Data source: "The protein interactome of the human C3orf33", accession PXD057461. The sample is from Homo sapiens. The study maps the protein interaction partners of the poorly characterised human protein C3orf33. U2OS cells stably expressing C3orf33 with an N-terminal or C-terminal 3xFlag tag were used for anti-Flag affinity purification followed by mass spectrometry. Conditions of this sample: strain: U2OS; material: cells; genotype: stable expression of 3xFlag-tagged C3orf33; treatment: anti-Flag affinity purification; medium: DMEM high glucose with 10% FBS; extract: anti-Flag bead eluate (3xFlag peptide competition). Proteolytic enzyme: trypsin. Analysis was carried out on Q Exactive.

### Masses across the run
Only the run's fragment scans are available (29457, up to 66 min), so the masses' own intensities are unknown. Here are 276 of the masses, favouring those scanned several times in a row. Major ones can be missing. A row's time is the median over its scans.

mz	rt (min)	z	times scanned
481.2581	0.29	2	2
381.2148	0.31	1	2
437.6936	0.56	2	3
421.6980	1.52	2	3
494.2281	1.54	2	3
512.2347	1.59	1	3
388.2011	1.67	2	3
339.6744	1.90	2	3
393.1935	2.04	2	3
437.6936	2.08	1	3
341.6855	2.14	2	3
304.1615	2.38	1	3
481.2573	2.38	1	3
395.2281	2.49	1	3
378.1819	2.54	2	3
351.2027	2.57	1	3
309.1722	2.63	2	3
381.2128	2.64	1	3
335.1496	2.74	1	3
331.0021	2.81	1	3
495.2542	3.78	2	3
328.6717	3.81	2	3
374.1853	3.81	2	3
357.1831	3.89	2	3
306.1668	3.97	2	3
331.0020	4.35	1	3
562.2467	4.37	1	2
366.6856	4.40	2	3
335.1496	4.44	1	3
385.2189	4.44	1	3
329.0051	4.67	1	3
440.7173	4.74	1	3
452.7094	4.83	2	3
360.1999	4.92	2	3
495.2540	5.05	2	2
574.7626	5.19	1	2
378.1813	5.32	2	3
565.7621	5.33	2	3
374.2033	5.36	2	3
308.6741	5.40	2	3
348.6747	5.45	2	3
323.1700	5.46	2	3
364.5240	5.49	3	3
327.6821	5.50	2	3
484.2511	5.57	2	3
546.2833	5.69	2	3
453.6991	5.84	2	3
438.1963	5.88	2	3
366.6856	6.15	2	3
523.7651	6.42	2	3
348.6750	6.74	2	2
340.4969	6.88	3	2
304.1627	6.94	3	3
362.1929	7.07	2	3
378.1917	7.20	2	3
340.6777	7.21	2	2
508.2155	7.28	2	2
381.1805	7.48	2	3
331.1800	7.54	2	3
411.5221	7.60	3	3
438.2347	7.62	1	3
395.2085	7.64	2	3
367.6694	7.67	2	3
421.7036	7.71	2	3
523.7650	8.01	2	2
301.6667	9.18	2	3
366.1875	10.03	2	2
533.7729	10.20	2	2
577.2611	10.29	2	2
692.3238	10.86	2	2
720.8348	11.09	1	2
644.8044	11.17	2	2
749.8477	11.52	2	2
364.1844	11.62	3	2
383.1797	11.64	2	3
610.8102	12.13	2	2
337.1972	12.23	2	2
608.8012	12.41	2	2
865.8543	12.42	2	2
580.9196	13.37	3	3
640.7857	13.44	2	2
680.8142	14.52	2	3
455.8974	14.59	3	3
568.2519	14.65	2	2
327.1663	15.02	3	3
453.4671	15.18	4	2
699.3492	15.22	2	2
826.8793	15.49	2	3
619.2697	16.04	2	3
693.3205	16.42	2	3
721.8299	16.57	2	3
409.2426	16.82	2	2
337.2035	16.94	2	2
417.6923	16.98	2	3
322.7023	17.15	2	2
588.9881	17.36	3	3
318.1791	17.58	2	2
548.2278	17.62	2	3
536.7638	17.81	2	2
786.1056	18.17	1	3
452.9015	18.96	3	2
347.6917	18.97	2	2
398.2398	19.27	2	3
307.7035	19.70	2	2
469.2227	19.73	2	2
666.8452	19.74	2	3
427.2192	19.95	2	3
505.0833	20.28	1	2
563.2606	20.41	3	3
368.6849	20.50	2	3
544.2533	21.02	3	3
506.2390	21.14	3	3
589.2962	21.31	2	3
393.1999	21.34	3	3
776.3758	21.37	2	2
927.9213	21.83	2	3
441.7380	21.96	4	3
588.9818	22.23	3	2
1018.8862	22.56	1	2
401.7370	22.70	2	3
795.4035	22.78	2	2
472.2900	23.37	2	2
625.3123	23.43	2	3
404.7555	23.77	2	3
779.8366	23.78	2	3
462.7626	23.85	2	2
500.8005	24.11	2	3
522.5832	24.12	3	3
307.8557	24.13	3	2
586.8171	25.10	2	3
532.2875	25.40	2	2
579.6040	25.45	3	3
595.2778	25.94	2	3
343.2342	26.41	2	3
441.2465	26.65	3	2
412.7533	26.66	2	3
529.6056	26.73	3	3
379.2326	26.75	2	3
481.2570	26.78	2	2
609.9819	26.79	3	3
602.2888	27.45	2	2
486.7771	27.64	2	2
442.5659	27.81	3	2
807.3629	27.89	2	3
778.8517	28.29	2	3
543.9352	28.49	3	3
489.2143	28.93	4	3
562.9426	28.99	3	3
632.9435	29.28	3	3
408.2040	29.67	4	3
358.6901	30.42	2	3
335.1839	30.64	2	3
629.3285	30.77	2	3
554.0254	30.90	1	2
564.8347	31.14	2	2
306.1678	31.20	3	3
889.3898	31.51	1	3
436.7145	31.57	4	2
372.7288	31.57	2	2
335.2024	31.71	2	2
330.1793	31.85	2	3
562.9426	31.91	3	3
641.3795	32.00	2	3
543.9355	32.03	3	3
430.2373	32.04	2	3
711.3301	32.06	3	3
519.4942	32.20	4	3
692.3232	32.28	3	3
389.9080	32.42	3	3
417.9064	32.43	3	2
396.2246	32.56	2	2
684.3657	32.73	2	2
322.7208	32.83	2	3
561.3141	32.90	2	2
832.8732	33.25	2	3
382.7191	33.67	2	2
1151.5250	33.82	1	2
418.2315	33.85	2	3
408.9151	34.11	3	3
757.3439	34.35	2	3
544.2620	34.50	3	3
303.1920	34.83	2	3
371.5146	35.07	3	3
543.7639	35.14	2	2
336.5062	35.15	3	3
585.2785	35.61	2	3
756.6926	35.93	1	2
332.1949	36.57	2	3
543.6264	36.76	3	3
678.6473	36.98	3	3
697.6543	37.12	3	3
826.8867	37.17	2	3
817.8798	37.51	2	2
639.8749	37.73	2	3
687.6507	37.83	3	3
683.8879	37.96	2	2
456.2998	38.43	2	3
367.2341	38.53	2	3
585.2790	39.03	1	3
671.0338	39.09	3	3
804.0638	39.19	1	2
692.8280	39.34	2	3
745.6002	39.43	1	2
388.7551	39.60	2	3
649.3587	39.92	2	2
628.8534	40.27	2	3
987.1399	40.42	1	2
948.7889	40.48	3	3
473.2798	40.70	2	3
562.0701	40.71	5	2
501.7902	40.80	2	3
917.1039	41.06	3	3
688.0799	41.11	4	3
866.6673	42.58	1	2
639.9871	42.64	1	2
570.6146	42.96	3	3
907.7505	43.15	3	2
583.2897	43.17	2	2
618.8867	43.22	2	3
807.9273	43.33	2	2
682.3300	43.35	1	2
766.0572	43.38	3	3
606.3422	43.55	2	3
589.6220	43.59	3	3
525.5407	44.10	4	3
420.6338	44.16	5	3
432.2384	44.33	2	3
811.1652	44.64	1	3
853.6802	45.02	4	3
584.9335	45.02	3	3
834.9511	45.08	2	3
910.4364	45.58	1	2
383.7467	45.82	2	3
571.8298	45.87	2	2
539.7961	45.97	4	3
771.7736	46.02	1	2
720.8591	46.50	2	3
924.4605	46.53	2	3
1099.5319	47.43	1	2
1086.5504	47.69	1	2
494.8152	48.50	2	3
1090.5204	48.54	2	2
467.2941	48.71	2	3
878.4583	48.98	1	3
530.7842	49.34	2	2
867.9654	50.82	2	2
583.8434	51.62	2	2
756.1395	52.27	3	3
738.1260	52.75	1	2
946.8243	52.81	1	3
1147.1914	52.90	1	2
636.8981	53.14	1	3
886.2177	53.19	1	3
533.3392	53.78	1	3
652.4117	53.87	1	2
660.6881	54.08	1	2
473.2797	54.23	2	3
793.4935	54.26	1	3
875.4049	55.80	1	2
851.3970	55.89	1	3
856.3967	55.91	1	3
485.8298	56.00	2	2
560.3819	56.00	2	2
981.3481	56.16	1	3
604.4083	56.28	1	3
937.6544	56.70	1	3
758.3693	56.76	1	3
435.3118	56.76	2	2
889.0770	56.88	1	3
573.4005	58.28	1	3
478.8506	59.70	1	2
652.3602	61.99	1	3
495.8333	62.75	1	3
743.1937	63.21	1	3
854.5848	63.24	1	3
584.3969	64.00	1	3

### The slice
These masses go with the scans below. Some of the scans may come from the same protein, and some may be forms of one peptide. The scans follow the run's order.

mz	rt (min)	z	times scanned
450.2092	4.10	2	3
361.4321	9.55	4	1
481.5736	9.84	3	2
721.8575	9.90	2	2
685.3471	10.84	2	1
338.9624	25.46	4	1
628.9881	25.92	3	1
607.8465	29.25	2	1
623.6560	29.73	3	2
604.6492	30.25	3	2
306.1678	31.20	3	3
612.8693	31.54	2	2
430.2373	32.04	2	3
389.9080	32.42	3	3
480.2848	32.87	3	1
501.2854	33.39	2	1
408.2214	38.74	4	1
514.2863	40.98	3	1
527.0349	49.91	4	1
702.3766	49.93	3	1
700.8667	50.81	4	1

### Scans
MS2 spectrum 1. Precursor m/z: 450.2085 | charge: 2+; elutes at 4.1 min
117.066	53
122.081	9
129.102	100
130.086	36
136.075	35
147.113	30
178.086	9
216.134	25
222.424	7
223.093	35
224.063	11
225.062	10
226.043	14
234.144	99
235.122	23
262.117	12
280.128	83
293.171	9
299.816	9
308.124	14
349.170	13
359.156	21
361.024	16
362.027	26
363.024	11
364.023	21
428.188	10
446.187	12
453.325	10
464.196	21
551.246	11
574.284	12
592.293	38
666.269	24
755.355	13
Ions assigned:
* 147.113 = y1 +K
* 234.144 = y2 +S
* 349.170 = y3 +D
* 464.196 = y4 +D
* 592.293 = y5 +K
* 755.355 = y6 +Y
* 308.124 = b2 +(cam)-SY
* 551.246 = b4 +KD
* 666.269 = b5 +D
* 129.102 = y1-H2O
* 130.086 = y1-NH3
* 216.134 = y2-H2O
* 446.187 = y4-H2O
* 574.284 = y5-H2O
* 117.066 = a1
* 280.128 = a2
* 359.156 = int KDD
* 136.075 = immonium Y
Ranked matches:
1. (cam)-SYKDDSK [80%]
Source protein: Bcl-2-associated transcription factor 1 (BCLAF1, Q9NYF8), if the peptide is right

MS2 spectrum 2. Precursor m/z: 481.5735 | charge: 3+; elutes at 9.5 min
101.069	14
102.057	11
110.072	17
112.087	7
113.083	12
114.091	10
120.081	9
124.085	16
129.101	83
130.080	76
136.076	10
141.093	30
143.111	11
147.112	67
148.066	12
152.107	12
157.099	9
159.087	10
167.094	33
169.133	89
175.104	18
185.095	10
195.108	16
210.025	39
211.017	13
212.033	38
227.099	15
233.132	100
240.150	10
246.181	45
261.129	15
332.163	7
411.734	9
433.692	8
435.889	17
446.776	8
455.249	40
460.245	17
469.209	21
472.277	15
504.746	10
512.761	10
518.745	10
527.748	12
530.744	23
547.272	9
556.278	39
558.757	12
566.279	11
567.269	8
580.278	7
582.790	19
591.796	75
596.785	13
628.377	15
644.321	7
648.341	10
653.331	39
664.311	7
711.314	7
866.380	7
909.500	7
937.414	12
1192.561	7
Ions assigned:
* 147.112 = y1 +K
* 246.181 = y2 +V
* 472.277 = y4 +PE
* 628.377 = y5 +R
* 411.734 = y6^2 +H(cam)
* 909.500 = y7 +S
* 455.249 = y7^2
* 512.761 = y8^2 +D
* 556.278 = y9^2 +S
* 591.796 = y10^2 +A
* 648.341 = y11^2 +I
* 261.129 = b2 +M(ox)I
* 332.163 = b3 +A
* 129.101 = y1-H2O
* 547.272 = y9-H2O^2
* 582.790 = y10-H2O^2
* 233.132 = a2
* 110.072 = immonium H
* 112.087 = immonium R-NH3
Ranked matches:
1. M(ox)IASDSH(cam)RPEVK [90%]
Source protein: Bcl-2-associated transcription factor 1 (BCLAF1, Q9NYF8)

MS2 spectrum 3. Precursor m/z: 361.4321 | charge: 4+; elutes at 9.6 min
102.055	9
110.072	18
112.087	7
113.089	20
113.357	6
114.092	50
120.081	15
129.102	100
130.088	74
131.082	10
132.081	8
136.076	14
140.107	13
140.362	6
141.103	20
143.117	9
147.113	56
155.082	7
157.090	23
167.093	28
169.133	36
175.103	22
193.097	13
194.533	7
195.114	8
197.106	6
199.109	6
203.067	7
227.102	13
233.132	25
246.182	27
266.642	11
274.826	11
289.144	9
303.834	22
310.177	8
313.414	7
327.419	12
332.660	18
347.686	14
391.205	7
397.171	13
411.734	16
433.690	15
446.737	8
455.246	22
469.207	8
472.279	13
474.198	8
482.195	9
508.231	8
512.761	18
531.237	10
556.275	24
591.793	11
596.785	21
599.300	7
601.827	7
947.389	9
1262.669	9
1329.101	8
Same neutral mass as scan 2, in a different charge state and at about the same time. The peaks in common include scan 2's y1, y2, y4, y6^2, y7^2, y8^2, y9^2 and y10^2.
Ions assigned:
* 147.113 = y1 +K
* 246.182 = y2 +V
* 472.279 = y4 +PE
* 411.734 = y6^2 +H(cam)R
* 274.826 = y6^3
* 455.246 = y7^2 +S
* 303.834 = y7^3
* 512.761 = y8^2 +D
* 556.275 = y9^2 +S
* 591.793 = y10^2 +A
* 129.102 = y1-H2O
* 130.088 = y1-NH3
* 446.737 = y7-NH3^2
* 233.132 = a2
* 102.055 = immonium E
* 110.072 = immonium H
* 112.087 = immonium R-NH3
Ranked matches:
1. M(ox)IASDSH(cam)RPEVK [70%]
Source protein: Bcl-2-associated transcription factor 1 (BCLAF1, Q9NYF8), if the peptide is right

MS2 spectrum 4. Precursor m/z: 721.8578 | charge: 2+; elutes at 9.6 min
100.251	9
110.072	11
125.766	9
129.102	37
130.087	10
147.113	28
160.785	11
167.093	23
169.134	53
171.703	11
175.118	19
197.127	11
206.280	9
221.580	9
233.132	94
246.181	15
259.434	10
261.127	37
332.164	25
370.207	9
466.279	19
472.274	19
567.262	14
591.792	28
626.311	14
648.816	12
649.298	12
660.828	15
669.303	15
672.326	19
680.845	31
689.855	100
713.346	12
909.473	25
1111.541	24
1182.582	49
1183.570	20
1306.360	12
Same neutral mass as scan 2, at another charge and at about the same time. Recurring here: that scan's b2, b3, y1, y2, y4 and y10^2.
Ions assigned:
* 147.113 = y1 +K
* 246.181 = y2 +V
* 472.274 = y4 +PE
* 909.473 = y7 +SH(cam)R
* 1111.541 = y9 +SD
* 1182.582 = y10 +A
* 591.792 = y10^2
* 261.127 = b2 +M(ox)I
* 332.164 = b3 +A
* 129.102 = y1-H2O
* 130.087 = y1-NH3
* 197.127 = b2-CH4SO
* 233.132 = a2
* 689.855 = parent-CH4SO^2
* 713.346 = parent-NH3^2
* 110.072 = immonium H
Ranked matches:
1. M(ox)IASDSH(cam)RPEVK [70%]
Source protein: Bcl-2-associated transcription factor 1 (BCLAF1, Q9NYF8), if the peptide is right

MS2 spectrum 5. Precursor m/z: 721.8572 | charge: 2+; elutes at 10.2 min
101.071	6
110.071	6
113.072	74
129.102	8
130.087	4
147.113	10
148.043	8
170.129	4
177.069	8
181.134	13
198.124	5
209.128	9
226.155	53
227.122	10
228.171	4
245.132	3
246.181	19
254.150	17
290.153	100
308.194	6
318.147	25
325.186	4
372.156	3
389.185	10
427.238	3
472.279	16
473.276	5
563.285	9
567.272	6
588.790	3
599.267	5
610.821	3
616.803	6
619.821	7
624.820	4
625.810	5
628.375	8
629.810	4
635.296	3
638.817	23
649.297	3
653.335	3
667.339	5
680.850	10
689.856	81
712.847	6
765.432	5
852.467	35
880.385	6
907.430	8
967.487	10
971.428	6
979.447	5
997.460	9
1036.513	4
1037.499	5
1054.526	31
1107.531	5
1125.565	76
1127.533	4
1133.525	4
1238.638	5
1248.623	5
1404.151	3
Same neutral mass as scan 2, in a different charge state. A modification may sit on another residue here, which would move the fragments between the two sites. Shared peaks include that scan's y1, y2, y4 and y5.
Ions assigned:
* 147.113 = y1 +K
* 246.181 = y2 +V
* 472.279 = y4 +PE
* 628.375 = y5 +R
* 765.432 = y6 +H
* 852.467 = y7 +S
* 967.487 = y8 +D
* 1054.526 = y9 +S
* 1125.565 = y10 +A
* 563.285 = y10^2
* 1238.638 = y11 +I
* 619.821 = y11^2
* 318.147 = b2 +(cam)-M(ox)I
* 389.185 = b3 +A
* 971.428 = b8
* 599.267 = b10^2 +PE
* 129.102 = y1-H2O
* 130.087 = y1-NH3
* 228.171 = y2-H2O
* 1036.513 = y9-H2O
* 1037.499 = y9-NH3
* 610.821 = y11-H2O^2
* 254.150 = b2-CH4SO
* 325.186 = b3-CH4SO
* 907.430 = b8-CH4SO
* 1133.525 = b10-CH4SO
* 177.069 = a1
* 290.153 = a2
* 689.856 = parent-CH4SO^2
* 712.847 = parent-H2O^2
* 110.071 = immonium H
Ranked matches:
1. (cam)-M(ox)IASDSHRPEVK [90%]
Source protein: Bcl-2-associated transcription factor 1 (BCLAF1, Q9NYF8)

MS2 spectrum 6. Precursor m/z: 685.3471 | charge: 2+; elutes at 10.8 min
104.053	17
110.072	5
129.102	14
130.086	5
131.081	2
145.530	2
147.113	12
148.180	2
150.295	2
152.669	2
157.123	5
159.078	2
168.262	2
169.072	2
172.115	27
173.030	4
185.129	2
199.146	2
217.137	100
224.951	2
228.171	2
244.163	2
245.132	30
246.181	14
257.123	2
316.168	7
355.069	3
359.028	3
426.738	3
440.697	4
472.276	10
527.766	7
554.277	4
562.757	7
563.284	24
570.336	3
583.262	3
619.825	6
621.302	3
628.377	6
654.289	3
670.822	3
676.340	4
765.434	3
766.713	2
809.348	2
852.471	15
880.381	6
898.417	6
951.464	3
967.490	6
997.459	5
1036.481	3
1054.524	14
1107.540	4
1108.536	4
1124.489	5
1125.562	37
Against scan 2, this peptide measures about 73.02 Da lighter. Shared peaks include scan 2's y1, y2, y4 and y5.
Ions assigned:
* 147.113 = y1 +K
* 246.181 = y2 +V
* 472.276 = y4 +PE
* 628.377 = y5 +R
* 765.434 = y6 +H
* 852.471 = y7 +S
* 426.738 = y7^2
* 967.490 = y8 +D
* 1054.524 = y9 +S
* 527.766 = y9^2
* 1125.562 = y10 +A
* 563.284 = y10^2
* 619.825 = y11^2 +I
* 245.132 = b2 +MI
* 316.168 = b3 +A
* 898.417 = b8
* 562.757 = b10^2 +PE
* 129.102 = y1-H2O
* 130.086 = y1-NH3
* 228.171 = y2-H2O
* 1108.536 = y10-NH3
* 554.277 = y10-H2O^2
* 217.137 = a2
* 676.340 = parent-H2O^2
* 185.129 = int IA
* 104.053 = immonium M
* 110.072 = immonium H
Ranked matches:
1. MIASDSHRPEVK [99%]
Source protein: Bcl-2-associated transcription factor 1 (BCLAF1, Q9NYF8)

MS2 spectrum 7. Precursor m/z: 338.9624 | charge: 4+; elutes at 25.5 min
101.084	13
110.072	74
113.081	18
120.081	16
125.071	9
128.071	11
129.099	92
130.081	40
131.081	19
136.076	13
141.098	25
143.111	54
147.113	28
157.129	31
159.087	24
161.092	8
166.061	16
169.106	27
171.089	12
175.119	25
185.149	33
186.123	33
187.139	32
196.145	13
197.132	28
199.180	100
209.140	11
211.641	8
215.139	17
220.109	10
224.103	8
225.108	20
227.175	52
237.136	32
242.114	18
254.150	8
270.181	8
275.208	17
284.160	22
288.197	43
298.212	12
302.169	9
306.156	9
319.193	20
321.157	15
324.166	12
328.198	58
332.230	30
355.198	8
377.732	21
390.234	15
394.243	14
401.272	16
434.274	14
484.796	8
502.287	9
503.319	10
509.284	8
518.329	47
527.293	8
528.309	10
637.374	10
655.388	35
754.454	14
Ions assigned:
* 147.113 = y1 +K
* 332.230 = y2 +K(cam)
* 518.329 = y4 +SV
* 655.388 = y5 +H
* 328.198 = y5^2
* 754.454 = y6 +V
* 377.732 = y6^2
* 434.274 = y7^2 +L
* 484.796 = y8^2 +T
* 528.309 = y9^2 +S
* 227.175 = b2 +LL
* 298.212 = b3 +A
* 637.374 = y5-H2O
* 319.193 = y5-H2O^2
* 199.180 = a2
* 284.160 = int STL-H2O
* 302.169 = int STL
* 306.156 = int VHS-H2O
* 324.166 = int VHS
* 509.284 = int HSVK(cam)
* 110.072 = immonium H
Ranked matches:
1. LLASTLVHSVK(cam)K [60%]
2. LLASTLVH(cam)SVKK [10%]
The doubt is over which residue is modified.
Source protein: Bcl-2-associated transcription factor 1 (BCLAF1, Q9NYF8), if the peptide is right

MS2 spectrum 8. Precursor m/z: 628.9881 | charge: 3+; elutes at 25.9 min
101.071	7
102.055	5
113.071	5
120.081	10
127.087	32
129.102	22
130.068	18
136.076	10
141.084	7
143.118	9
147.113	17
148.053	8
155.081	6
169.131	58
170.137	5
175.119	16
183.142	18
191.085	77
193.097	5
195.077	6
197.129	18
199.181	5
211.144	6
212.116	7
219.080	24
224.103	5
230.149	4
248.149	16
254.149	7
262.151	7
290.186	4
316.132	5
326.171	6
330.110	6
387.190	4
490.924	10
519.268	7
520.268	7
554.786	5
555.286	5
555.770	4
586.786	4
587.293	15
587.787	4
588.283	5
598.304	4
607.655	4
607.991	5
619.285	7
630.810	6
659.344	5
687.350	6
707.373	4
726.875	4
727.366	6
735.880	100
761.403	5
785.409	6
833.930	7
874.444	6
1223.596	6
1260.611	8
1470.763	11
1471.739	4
Ions assigned:
* 147.113 = y1 +K
* 1260.611 = y11
* 630.810 = y11^2
* 687.350 = y12^2 +L
* 1470.763 = y13 +P
* 735.880 = y13^2
* 785.409 = y14^2 +V
* 833.930 = y15^2 +P
* 219.080 = b2 +M(ox)A
* 316.132 = b3 +P
* 129.102 = y1-H2O
* 230.149 = y2-H2O
* 726.875 = y13-H2O^2
* 727.366 = y13-NH3^2
* 155.081 = b2-CH4SO
* 191.085 = a2
* 607.655 = parent-CH4SO^3
* 326.171 = int PLD
* 607.991 = parent-CH4SO^3 isotope
Ranked matches:
1. M(ox)APVPLDD(cam)SNRPASLTK [20%]
2. M(ox)APVPLD(cam)DSNRPASLTK [15%]
The doubt is over which residue is modified.
Source protein: Bcl-2-associated transcription factor 1 (BCLAF1, Q9NYF8), if the peptide is right

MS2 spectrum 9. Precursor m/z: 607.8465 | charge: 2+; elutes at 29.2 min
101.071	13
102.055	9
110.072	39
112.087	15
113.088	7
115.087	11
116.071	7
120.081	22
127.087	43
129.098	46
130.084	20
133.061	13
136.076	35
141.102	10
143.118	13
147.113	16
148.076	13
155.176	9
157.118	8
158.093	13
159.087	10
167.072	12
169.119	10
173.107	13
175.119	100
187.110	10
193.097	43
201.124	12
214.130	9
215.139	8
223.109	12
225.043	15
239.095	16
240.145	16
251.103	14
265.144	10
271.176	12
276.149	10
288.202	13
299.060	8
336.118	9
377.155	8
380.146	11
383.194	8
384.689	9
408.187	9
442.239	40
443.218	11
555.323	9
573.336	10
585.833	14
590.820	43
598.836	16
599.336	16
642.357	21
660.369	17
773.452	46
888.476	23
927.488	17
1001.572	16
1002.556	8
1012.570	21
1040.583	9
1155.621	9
Ions assigned:
* 175.119 = y1 +R
* 288.202 = y2 +L
* 573.336 = y5 +PST
* 660.369 = y6 +S
* 773.452 = y7 +I
* 888.476 = y8 +D
* 1001.572 = y9 +I
* 214.130 = b1 +(cam)-R
* 442.239 = b3 +ID
* 555.323 = b4 +I
* 642.357 = b5 +S
* 927.488 = b8 +PST
* 1040.583 = b9 +L
* 158.093 = y1-NH3
* 271.176 = y2-NH3
* 598.836 = parent-H2O^2
* 599.336 = parent-NH3^2
* 112.087 = immonium R-NH3
Ranked matches:
1. (cam)-RIDISPSTLR [85%]
Source protein: Bcl-2-associated transcription factor 1 (BCLAF1, Q9NYF8)

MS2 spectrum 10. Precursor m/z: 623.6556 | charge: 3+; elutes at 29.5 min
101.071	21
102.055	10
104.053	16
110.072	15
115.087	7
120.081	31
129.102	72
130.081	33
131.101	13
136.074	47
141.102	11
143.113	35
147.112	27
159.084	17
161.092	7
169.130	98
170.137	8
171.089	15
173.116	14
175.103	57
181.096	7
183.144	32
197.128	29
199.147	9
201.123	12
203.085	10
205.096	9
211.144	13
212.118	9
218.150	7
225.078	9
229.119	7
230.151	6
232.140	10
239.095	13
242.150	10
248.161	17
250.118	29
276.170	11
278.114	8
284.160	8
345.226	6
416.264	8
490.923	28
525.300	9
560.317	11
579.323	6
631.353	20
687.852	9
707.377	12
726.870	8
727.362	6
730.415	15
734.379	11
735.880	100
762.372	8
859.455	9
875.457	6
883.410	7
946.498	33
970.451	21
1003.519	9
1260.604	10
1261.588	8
Ions assigned:
* 147.112 = y1 +K
* 248.161 = y2 +T
* 1260.604 = y11
* 735.880 = y13^2 +PL
* 203.085 = b2 +MA
* 129.102 = y1-H2O
* 230.151 = y2-H2O
* 726.870 = y13-H2O^2
* 727.362 = y13-NH3^2
* 104.053 = immonium M
Ranked matches:
1. MAPVPLDD(cam)SNRPASLTK [20%]
2. MAPVPLD(cam)DSNRPASLTK [15%]
The doubt is over which residue is modified.
Source protein: Bcl-2-associated transcription factor 1 (BCLAF1, Q9NYF8), if the peptide is right

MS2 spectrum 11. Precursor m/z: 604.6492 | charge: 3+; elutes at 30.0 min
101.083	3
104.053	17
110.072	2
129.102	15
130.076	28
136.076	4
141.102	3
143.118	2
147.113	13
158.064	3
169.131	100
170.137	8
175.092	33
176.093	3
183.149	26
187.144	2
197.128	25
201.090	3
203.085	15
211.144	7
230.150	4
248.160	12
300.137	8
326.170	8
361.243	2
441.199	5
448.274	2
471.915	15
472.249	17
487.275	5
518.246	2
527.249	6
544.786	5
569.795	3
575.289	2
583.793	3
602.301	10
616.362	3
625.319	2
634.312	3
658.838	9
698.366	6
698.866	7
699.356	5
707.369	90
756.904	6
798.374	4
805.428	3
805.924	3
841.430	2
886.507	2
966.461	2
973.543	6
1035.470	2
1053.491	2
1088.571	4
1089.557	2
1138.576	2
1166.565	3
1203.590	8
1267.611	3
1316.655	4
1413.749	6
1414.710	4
Ions assigned:
* 147.113 = y1 +K
* 248.160 = y2 +T
* 361.243 = y3 +L
* 448.274 = y4 +S
* 616.362 = y6 +PA
* 886.507 = y8 +NR
* 973.543 = y9 +S
* 487.275 = y9^2
* 1088.571 = y10 +D
* 544.786 = y10^2
* 1203.590 = y11 +D
* 602.301 = y11^2
* 658.838 = y12^2 +L
* 1413.749 = y13 +P
* 707.369 = y13^2
* 756.904 = y14^2 +V
* 805.428 = y15^2 +P
* 203.085 = b2 +MA
* 300.137 = b3 +P
* 129.102 = y1-H2O
* 230.150 = y2-H2O
* 698.366 = y13-H2O^2
* 698.866 = y13-NH3^2
* 175.092 = a2
* 183.149 = int PL-CO
* 197.128 = int PV
* 211.144 = int PL
* 326.170 = int PLD
* 441.199 = int PLDD
* 104.053 = immonium M
* 176.093 = a2 isotope
* 805.924 = y15^2 isotope
Ranked matches:
1. MAPVPLDDSNRPASLTK [99%]
Source protein: Bcl-2-associated transcription factor 1 (BCLAF1, Q9NYF8)

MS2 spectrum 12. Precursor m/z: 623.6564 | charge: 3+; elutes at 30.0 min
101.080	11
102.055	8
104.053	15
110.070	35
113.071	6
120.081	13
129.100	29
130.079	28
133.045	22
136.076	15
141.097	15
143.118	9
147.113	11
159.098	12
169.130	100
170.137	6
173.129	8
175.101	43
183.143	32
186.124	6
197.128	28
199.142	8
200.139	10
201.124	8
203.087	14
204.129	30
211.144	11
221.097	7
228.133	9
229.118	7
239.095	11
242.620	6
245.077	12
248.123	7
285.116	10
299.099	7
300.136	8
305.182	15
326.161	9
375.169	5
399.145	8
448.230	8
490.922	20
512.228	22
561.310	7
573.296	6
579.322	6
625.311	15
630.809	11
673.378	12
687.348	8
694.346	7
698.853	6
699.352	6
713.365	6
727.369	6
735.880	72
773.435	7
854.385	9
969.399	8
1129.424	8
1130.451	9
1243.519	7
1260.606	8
Ions assigned: none made
Ranked matches: unidentified

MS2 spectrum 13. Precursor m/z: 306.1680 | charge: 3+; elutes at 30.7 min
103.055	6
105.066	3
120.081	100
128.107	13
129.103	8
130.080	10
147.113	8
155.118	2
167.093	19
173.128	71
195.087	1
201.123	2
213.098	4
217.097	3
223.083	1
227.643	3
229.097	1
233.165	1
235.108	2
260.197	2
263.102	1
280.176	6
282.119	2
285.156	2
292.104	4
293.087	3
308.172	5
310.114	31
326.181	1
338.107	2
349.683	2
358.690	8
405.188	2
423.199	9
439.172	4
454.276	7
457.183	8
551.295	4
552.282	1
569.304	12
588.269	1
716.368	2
Ions assigned:
* 147.113 = y1 +K
* 260.197 = y2 +I
* 454.276 = y3 +H(cam)
* 227.643 = y3^2
* 569.304 = y4 +D
* 285.156 = y4^2
* 716.368 = y5 +F
* 358.690 = y5^2
* 201.123 = b2 +SI
* 129.103 = y1-H2O
* 551.295 = y4-H2O
* 552.282 = y4-NH3
* 349.683 = y5-H2O^2
* 173.128 = a2
* 235.108 = int FD-CO
* 263.102 = int FD
* 280.176 = int H(cam)I-CO
* 282.119 = int DH(cam)-CO
* 308.172 = int H(cam)I
* 310.114 = int DH(cam)
* 423.199 = int DH(cam)I
* 457.183 = int FDH(cam)
* 120.081 = immonium F
Ranked matches:
1. SIFDH(cam)IK [90%]
Source protein: Bcl-2-associated transcription factor 1 (BCLAF1, Q9NYF8)

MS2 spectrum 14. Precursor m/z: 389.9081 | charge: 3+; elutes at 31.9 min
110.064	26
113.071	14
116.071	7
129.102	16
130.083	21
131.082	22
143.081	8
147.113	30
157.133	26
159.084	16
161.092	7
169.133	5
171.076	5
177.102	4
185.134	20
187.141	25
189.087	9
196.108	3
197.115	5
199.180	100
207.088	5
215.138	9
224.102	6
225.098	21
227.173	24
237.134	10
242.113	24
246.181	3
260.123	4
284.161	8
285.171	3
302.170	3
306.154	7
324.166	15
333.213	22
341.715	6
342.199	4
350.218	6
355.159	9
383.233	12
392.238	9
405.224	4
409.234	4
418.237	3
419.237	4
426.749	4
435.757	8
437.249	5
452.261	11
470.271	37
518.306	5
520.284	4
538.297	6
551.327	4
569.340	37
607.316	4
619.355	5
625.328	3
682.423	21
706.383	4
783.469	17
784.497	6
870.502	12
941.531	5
Ions assigned:
* 147.113 = y1 +K
* 246.181 = y2 +V
* 333.213 = y3 +S
* 470.271 = y4 +H
* 569.340 = y5 +V
* 285.171 = y5^2
* 682.423 = y6 +L
* 341.715 = y6^2
* 783.469 = y7 +T
* 392.238 = y7^2
* 870.502 = y8 +S
* 435.757 = y8^2
* 941.531 = y9 +A
* 227.173 = b2 +LL
* 129.102 = y1-H2O
* 452.261 = y4-H2O
* 551.327 = y5-H2O
* 383.233 = y7-H2O^2
* 426.749 = y8-H2O^2
* 199.180 = a2
* 161.092 = int ST-CO
* 171.076 = int ST-H2O
* 189.087 = int ST
* 207.088 = int HS-H2O
* 215.138 = int TL
* 225.098 = int HS
* 237.134 = int VH
* 242.113 = int AST-H2O
* 260.123 = int AST
* 284.161 = int STL-H2O
* 302.170 = int STL
* 306.154 = int VHS-H2O
* 324.166 = int VHS
* 350.218 = int LVH
* 437.249 = int LVHS
Ranked matches:
1. LLASTLVHSVK [99%]
Source protein: Bcl-2-associated transcription factor 1 (BCLAF1, Q9NYF8)

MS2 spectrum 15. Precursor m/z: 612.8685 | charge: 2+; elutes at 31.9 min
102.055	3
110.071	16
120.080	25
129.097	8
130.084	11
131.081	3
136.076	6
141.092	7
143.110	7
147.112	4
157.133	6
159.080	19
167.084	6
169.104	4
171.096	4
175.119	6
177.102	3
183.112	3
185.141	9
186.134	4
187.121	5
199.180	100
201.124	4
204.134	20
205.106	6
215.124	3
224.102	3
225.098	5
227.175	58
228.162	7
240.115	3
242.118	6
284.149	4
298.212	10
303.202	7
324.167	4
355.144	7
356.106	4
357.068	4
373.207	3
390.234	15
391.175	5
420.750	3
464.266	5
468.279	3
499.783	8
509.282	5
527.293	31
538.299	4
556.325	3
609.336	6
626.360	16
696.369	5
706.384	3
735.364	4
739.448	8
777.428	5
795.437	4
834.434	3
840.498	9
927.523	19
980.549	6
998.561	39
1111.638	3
Ions assigned: none made
Ranked matches: none found

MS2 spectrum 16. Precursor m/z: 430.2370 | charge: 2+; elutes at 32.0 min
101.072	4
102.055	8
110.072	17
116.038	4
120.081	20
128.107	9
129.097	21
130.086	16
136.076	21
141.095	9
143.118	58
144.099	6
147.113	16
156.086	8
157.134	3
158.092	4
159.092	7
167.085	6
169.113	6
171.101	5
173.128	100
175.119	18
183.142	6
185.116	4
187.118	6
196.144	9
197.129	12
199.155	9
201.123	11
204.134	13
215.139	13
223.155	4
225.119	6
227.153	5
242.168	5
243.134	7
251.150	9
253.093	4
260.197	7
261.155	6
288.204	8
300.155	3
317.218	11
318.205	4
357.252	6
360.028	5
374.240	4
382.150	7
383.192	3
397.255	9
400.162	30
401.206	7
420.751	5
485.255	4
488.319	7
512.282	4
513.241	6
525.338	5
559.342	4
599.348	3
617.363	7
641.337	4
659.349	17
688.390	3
Relative to scan 13, the neutral mass is about 57.02 Da lighter. The peaks in common include that scan's b2, y1 and y2. Shifted by that mass: scan 13's y3 to 397.255, y4 to 512.282, y5 to 659.349.
Ions assigned:
* 147.113 = y1 +K
* 260.197 = y2 +I
* 397.255 = y3 +H
* 512.282 = y4 +D
* 659.349 = y5 +F
* 201.123 = b2 +SI
* 130.086 = y1-NH3
* 641.337 = y5-H2O
* 173.128 = a2
* 400.162 = int FDH
* 110.072 = immonium H
* 120.081 = immonium F
Ranked matches:
1. SIFDHIK [95%]
Source protein: Bcl-2-associated transcription factor 1 (BCLAF1, Q9NYF8)

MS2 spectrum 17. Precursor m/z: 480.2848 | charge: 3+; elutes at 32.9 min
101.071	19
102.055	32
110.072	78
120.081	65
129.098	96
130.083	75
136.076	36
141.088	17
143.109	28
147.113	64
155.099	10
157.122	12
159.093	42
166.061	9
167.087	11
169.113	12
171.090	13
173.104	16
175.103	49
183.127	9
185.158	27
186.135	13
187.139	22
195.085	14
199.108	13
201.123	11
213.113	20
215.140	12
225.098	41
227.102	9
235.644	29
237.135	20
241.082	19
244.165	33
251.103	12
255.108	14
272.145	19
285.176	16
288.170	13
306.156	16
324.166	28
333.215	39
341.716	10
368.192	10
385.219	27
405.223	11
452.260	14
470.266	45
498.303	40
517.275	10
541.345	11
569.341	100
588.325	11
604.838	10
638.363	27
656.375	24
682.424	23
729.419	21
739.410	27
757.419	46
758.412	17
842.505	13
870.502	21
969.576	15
Against scan 14, the neutral mass is about 271.13 Da heavier. The peaks in common include scan 14's y1, y3, y4, y6 and y6^2. Shifted by that mass: that scan's b2 to 498.303 (b4 here).
Ions assigned:
* 147.113 = y1 +K
* 333.215 = y3 +SV
* 470.266 = y4 +H
* 235.644 = y4^2
* 682.424 = y6 +LV
* 341.716 = y6^2
* 385.219 = b3 +DRL
* 498.303 = b4 +L
* 569.341 = b5 +A
* 285.176 = b5^2
* 656.375 = b6 +S
* 757.419 = b7 +T
* 870.502 = b8 +L
* 969.576 = b9 +V
* 452.260 = y4-H2O
* 255.108 = b2-NH3
* 368.192 = b3-NH3
* 638.363 = b6-H2O
* 739.410 = b7-H2O
* 588.325 = b11-H2O^2
* 541.345 = a5
* 842.505 = a8
* 215.140 = int TL
* 225.098 = int HS
* 237.135 = int VH
* 306.156 = int VHS-H2O
* 324.166 = int VHS
* 110.072 = immonium H
Ranked matches:
1. DRLLASTLVHSVK [99%]
Source protein: Bcl-2-associated transcription factor 1 (BCLAF1, Q9NYF8)

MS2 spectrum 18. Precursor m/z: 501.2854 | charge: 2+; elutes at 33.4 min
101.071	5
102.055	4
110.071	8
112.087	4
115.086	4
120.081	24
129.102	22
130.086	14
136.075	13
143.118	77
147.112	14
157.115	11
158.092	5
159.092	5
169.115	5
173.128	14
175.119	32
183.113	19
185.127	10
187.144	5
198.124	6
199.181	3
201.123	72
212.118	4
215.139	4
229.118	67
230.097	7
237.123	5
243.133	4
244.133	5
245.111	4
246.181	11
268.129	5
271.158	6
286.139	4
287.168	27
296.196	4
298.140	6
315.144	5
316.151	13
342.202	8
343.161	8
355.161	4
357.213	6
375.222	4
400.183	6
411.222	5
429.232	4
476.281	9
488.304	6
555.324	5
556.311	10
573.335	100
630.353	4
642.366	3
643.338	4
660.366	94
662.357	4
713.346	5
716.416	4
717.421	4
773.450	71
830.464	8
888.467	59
Compared with scan 9, this peptide measures about 213.12 Da lighter. Recurring here: scan 9's y1, y5, y6, y7 and y8. Shifted by that mass: scan 9's b3 to 229.118 (b2 here), b4 to 342.202 (b3 here), b5 to 429.232 (b4 here).
Ions assigned:
* 175.119 = y1 +R
* 476.281 = y4 +STL
* 573.335 = y5 +P
* 287.168 = y5^2
* 660.366 = y6 +S
* 773.450 = y7 +I
* 888.467 = y8 +D
* 229.118 = b2 +ID
* 342.202 = b3 +I
* 429.232 = b4 +S
* 158.092 = y1-NH3
* 555.324 = y5-H2O
* 556.311 = y5-NH3
* 643.338 = y6-NH3
* 411.222 = b4-H2O
* 201.123 = a2
* 187.144 = int TL-CO
* 215.139 = int TL
* 268.129 = int PST-H2O
* 286.139 = int PST
* 298.140 = int DIS-H2O
* 316.151 = int DIS
* 112.087 = immonium R-NH3
Ranked matches:
1. IDISPSTLR [99%]
Source protein: Bcl-2-associated transcription factor 1 (BCLAF1, Q9NYF8)

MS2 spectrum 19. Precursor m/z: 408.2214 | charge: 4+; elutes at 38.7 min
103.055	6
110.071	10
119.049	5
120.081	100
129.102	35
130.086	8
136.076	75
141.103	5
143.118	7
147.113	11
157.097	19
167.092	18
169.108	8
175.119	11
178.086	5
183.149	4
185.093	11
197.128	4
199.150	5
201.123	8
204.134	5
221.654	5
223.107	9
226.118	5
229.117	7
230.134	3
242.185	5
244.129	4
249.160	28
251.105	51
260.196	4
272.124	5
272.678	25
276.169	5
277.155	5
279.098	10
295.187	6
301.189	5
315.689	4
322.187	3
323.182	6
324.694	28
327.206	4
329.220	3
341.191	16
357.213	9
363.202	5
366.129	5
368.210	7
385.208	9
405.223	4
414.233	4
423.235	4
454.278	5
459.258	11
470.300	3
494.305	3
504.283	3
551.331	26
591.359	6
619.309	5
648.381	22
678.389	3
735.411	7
Ions assigned:
* 147.113 = y1 +K
* 341.191 = y2 +H(cam)
* 454.278 = y3 +L
* 551.331 = y4 +P
* 276.169 = y4^2
* 648.381 = y5 +P
* 324.694 = y5^2
* 735.411 = y6 +S
* 368.210 = y6^2
* 242.185 = b2 +LK
* 357.213 = b3 +D
* 470.300 = b4 +L
* 129.102 = y1-H2O
* 130.086 = y1-NH3
* 323.182 = y2-H2O
* 329.220 = a3
* 157.097 = int SP-CO
* 185.093 = int SP
* 201.123 = int DL-CO
* 223.107 = int YS-CO
* 229.117 = int DL
* 244.129 = int KD
* 251.105 = int YS
* 279.098 = int DY
* 366.129 = int DYS
* 405.223 = int PLH(cam)
* 504.283 = int KDLF
* 110.071 = immonium H
* 120.081 = immonium F
* 136.076 = immonium Y
Ranked matches:
1. LKDLFDYSPPLH(cam)K [75%]
Source protein: Bcl-2-associated transcription factor 1 (BCLAF1, Q9NYF8), if the peptide is right

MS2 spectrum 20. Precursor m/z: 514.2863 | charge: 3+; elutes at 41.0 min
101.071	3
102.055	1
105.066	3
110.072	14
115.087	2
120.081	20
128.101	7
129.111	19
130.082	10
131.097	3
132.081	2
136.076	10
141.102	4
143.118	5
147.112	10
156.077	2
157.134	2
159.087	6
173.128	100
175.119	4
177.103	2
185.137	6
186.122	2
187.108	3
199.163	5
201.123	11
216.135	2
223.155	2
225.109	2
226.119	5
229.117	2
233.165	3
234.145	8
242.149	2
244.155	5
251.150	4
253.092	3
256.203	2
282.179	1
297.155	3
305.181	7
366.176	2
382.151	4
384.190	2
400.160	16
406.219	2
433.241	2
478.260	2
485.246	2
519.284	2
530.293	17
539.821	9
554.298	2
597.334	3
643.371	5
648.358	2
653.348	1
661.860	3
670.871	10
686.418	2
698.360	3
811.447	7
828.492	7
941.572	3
Compared with scan 13, the neutral mass is about 624.35 Da heavier. Shared peaks include scan 13's b2 and y1. Moved by the same mass, divided by the ion's charge: that scan's y3^2 to 539.821 (y9^2 here), y4^2 to 597.334 (y10^2 here), y5^2 to 670.871 (y11^2 here).
Ions assigned:
* 147.112 = y1 +K
* 234.145 = y2 +S
* 305.181 = y3 +A
* 433.241 = y4 +Q
* 530.293 = y5 +P
* 643.371 = y6 +L
* 828.492 = y7 +K(cam)
* 941.572 = y8 +I
* 539.821 = y9^2 +H
* 597.334 = y10^2 +D
* 670.871 = y11^2 +F
* 201.123 = b2 +SI
* 216.135 = y2-H2O
* 661.860 = y11-H2O^2
* 173.128 = a2
* 223.155 = int HI-CO
* 226.119 = int PQ
* 251.150 = int HI
* 253.092 = int DH
* 297.155 = int PQA
* 366.176 = int DHI
* 400.160 = int FDH
* 101.071 = immonium Q
* 110.072 = immonium H
* 120.081 = immonium F
Ranked matches:
1. SIFDHIK(cam)LPQASK [85%]
Source protein: Bcl-2-associated transcription factor 1 (BCLAF1, Q9NYF8)

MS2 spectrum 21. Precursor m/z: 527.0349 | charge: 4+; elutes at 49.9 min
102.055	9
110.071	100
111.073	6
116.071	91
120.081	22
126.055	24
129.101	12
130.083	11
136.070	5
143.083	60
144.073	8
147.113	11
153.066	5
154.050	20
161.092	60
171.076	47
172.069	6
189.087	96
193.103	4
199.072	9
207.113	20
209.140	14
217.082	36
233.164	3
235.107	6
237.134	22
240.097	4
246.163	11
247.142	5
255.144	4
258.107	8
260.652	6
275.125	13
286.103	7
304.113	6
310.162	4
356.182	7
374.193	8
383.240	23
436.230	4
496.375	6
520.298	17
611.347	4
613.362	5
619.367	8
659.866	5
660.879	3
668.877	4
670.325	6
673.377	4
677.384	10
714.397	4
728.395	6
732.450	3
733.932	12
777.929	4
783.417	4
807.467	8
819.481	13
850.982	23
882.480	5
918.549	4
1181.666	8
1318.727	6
Ions assigned:
* 147.113 = y1 +K
* 383.240 = y3 +HV
* 520.298 = y4 +H
* 260.652 = y4^2
* 619.367 = y5 +V
* 732.450 = y6 +L
* 819.481 = y7 +S
* 918.549 = y8 +V
* 613.362 = y10^2 +H(cam)I
* 677.384 = y11^2 +Q
* 733.932 = y12^2 +I
* 807.467 = y13^2 +F
* 850.982 = y14^2 +S
* 189.087 = b2 +ST
* 129.101 = y1-H2O
* 668.877 = y11-NH3^2
* 171.076 = b2-H2O
* 258.107 = b3-H2O
* 161.092 = a2
* 199.072 = int SE-H2O
* 207.113 = int SF-CO
* 209.140 = int VH-CO
* 217.082 = int SE
* 235.107 = int SF
* 237.134 = int VH
* 275.125 = int HH
* 286.103 = int SES-H2O
* 304.113 = int SES
* 374.193 = int VHH
* 436.230 = int IQH(cam)
* 102.055 = immonium E
* 110.071 = immonium H
* 120.081 = immonium F
Ranked matches:
1. STSESFIQH(cam)IVSLVHHVK [75%]
Source protein: Bcl-2-associated transcription factor 1 (BCLAF1, Q9NYF8), if the peptide is right

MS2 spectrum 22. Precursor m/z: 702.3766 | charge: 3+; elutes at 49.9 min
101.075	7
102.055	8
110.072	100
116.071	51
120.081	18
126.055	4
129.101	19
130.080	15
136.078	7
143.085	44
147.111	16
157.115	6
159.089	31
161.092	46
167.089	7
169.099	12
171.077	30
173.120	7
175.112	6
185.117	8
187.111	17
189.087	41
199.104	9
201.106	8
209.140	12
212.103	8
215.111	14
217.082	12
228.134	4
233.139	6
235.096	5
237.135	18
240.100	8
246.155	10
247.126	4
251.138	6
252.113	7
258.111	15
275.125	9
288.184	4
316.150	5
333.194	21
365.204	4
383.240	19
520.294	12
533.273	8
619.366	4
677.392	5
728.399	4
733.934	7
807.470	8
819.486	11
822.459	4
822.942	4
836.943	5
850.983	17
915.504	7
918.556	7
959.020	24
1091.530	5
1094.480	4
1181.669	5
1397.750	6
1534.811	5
Ions assigned:
* 147.111 = y1 +K
* 383.240 = y3 +HV
* 520.294 = y4 +H
* 619.366 = y5 +V
* 819.486 = y7 +SL
* 918.556 = y8 +V
* 677.392 = y11^2 +QH(cam)I
* 733.934 = y12^2 +I
* 807.470 = y13^2 +F
* 850.983 = y14^2 +S
* 915.504 = y15^2 +E
* 959.020 = y16^2 +S
* 189.087 = b2 +ST
* 129.101 = y1-H2O
* 171.077 = b2-H2O
* 258.111 = b3-H2O
* 161.092 = a2
* 209.140 = int VH-CO
* 217.082 = int SE
* 237.135 = int VH
* 275.125 = int HH
* 102.055 = immonium E
* 110.072 = immonium H
* 120.081 = immonium F
Ranked matches:
1. STSESFIQH(cam)IVSLVHHVK [70%]
Source protein: Bcl-2-associated transcription factor 1 (BCLAF1, Q9NYF8), if the peptide is right

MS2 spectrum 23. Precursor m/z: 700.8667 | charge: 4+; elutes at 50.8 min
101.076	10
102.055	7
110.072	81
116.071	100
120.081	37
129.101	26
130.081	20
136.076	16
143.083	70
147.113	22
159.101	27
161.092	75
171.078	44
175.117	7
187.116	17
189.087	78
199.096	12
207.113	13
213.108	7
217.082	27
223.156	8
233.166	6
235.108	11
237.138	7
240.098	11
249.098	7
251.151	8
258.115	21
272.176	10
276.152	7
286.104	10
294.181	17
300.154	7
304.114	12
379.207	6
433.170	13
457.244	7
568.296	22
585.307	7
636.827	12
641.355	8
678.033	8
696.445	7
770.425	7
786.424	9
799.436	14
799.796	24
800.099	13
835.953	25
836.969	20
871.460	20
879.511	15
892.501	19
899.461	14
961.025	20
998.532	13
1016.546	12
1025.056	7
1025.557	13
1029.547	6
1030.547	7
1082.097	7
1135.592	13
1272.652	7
Ions assigned:
* 147.113 = y1 +K
* 294.181 = y2 +F
* 457.244 = y3 +Y
* 585.307 = y4 +Q
* 899.461 = y6 +KE(cam)
* 998.532 = y7 +V
* 1135.592 = y8 +H
* 568.296 = y8^2
* 379.207 = y8^3
* 1272.652 = y9 +H
* 636.827 = y9^2
* 786.424 = y12^2 +SLV
* 835.953 = y13^2 +V
* 892.501 = y14^2 +I
* 961.025 = y15^2 +H
* 1025.056 = y16^2 +Q
* 770.425 = y18^3 +FI
* 799.436 = y19^3 +S
* 871.460 = y21^3 +SE
* 189.087 = b2 +ST
* 1016.546 = y16-NH3^2
* 171.078 = b2-H2O
* 161.092 = a2
* 207.113 = int SF-CO
* 217.082 = int SE
* 223.156 = int HI-CO
* 235.108 = int SF
* 251.151 = int HI
* 286.104 = int SES-H2O
* 304.114 = int SES
* 102.055 = immonium E
* 110.072 = immonium H
* 120.081 = immonium F
* 136.076 = immonium Y
* 1025.557 = y16^2 isotope
Ranked matches:
1. STSESFIQHIVSLVHHVKE(cam)QYFK [45%]
2. STSESFIQHIVSLVHHVK(cam)EQYFK [30%]
The doubt is over which residue is modified.
Source protein: Bcl-2-associated transcription factor 1 (BCLAF1, Q9NYF8), if the peptide is right

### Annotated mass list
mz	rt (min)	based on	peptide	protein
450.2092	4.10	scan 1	(cam)-SYKDDSK (uncertain)	BCLAF1, if the peptide is right
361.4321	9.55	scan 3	M(ox)IASDSH(cam)RPEVK (uncertain)	BCLAF1, if the peptide is right
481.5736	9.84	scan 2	M(ox)IASDSH(cam)RPEVK	BCLAF1
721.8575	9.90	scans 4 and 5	(cam)-M(ox)IASDSHRPEVK	BCLAF1
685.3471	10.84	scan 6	MIASDSHRPEVK	BCLAF1
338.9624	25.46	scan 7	LLASTLVHSVK(cam)K (uncertain)	BCLAF1, if the peptide is right
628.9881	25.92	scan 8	M(ox)APVPLDD(cam)SNRPASLTK (only a guess)	BCLAF1, if the peptide is right
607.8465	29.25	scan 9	(cam)-RIDISPSTLR	BCLAF1
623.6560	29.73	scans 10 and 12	MAPVPLDD(cam)SNRPASLTK (only a guess)	BCLAF1, if the peptide is right
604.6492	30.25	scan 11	MAPVPLDDSNRPASLTK	BCLAF1
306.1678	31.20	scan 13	SIFDH(cam)IK	BCLAF1
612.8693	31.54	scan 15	unlabelled	-
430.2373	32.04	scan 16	SIFDHIK	BCLAF1
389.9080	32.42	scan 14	LLASTLVHSVK	BCLAF1
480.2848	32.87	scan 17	DRLLASTLVHSVK	BCLAF1
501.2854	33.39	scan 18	IDISPSTLR	BCLAF1
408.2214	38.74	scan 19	LKDLFDYSPPLH(cam)K (uncertain)	BCLAF1, if the peptide is right
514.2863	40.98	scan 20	SIFDHIK(cam)LPQASK	BCLAF1
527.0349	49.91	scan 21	STSESFIQH(cam)IVSLVHHVK (uncertain)	BCLAF1, if the peptide is right
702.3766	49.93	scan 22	STSESFIQH(cam)IVSLVHHVK (uncertain)	BCLAF1, if the peptide is right
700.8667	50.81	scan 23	STSESFIQHIVSLVHHVKE(cam)QYFK (only a guess)	BCLAF1, if the peptide is right

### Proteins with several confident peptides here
- Scans 2, 5, 6, 9, 11, 13, 14, 16, 17, 18 and 20: 8 peptides of Bcl-2-associated transcription factor 1 (BCLAF1, Q9NYF8). These scans cover residues 537-548, 551-580, 587-599 and 654-663 of its 920 residues. Scans 1, 3, 4, 7, 8, 10, 19, 21, 22 and 23 may belong here too.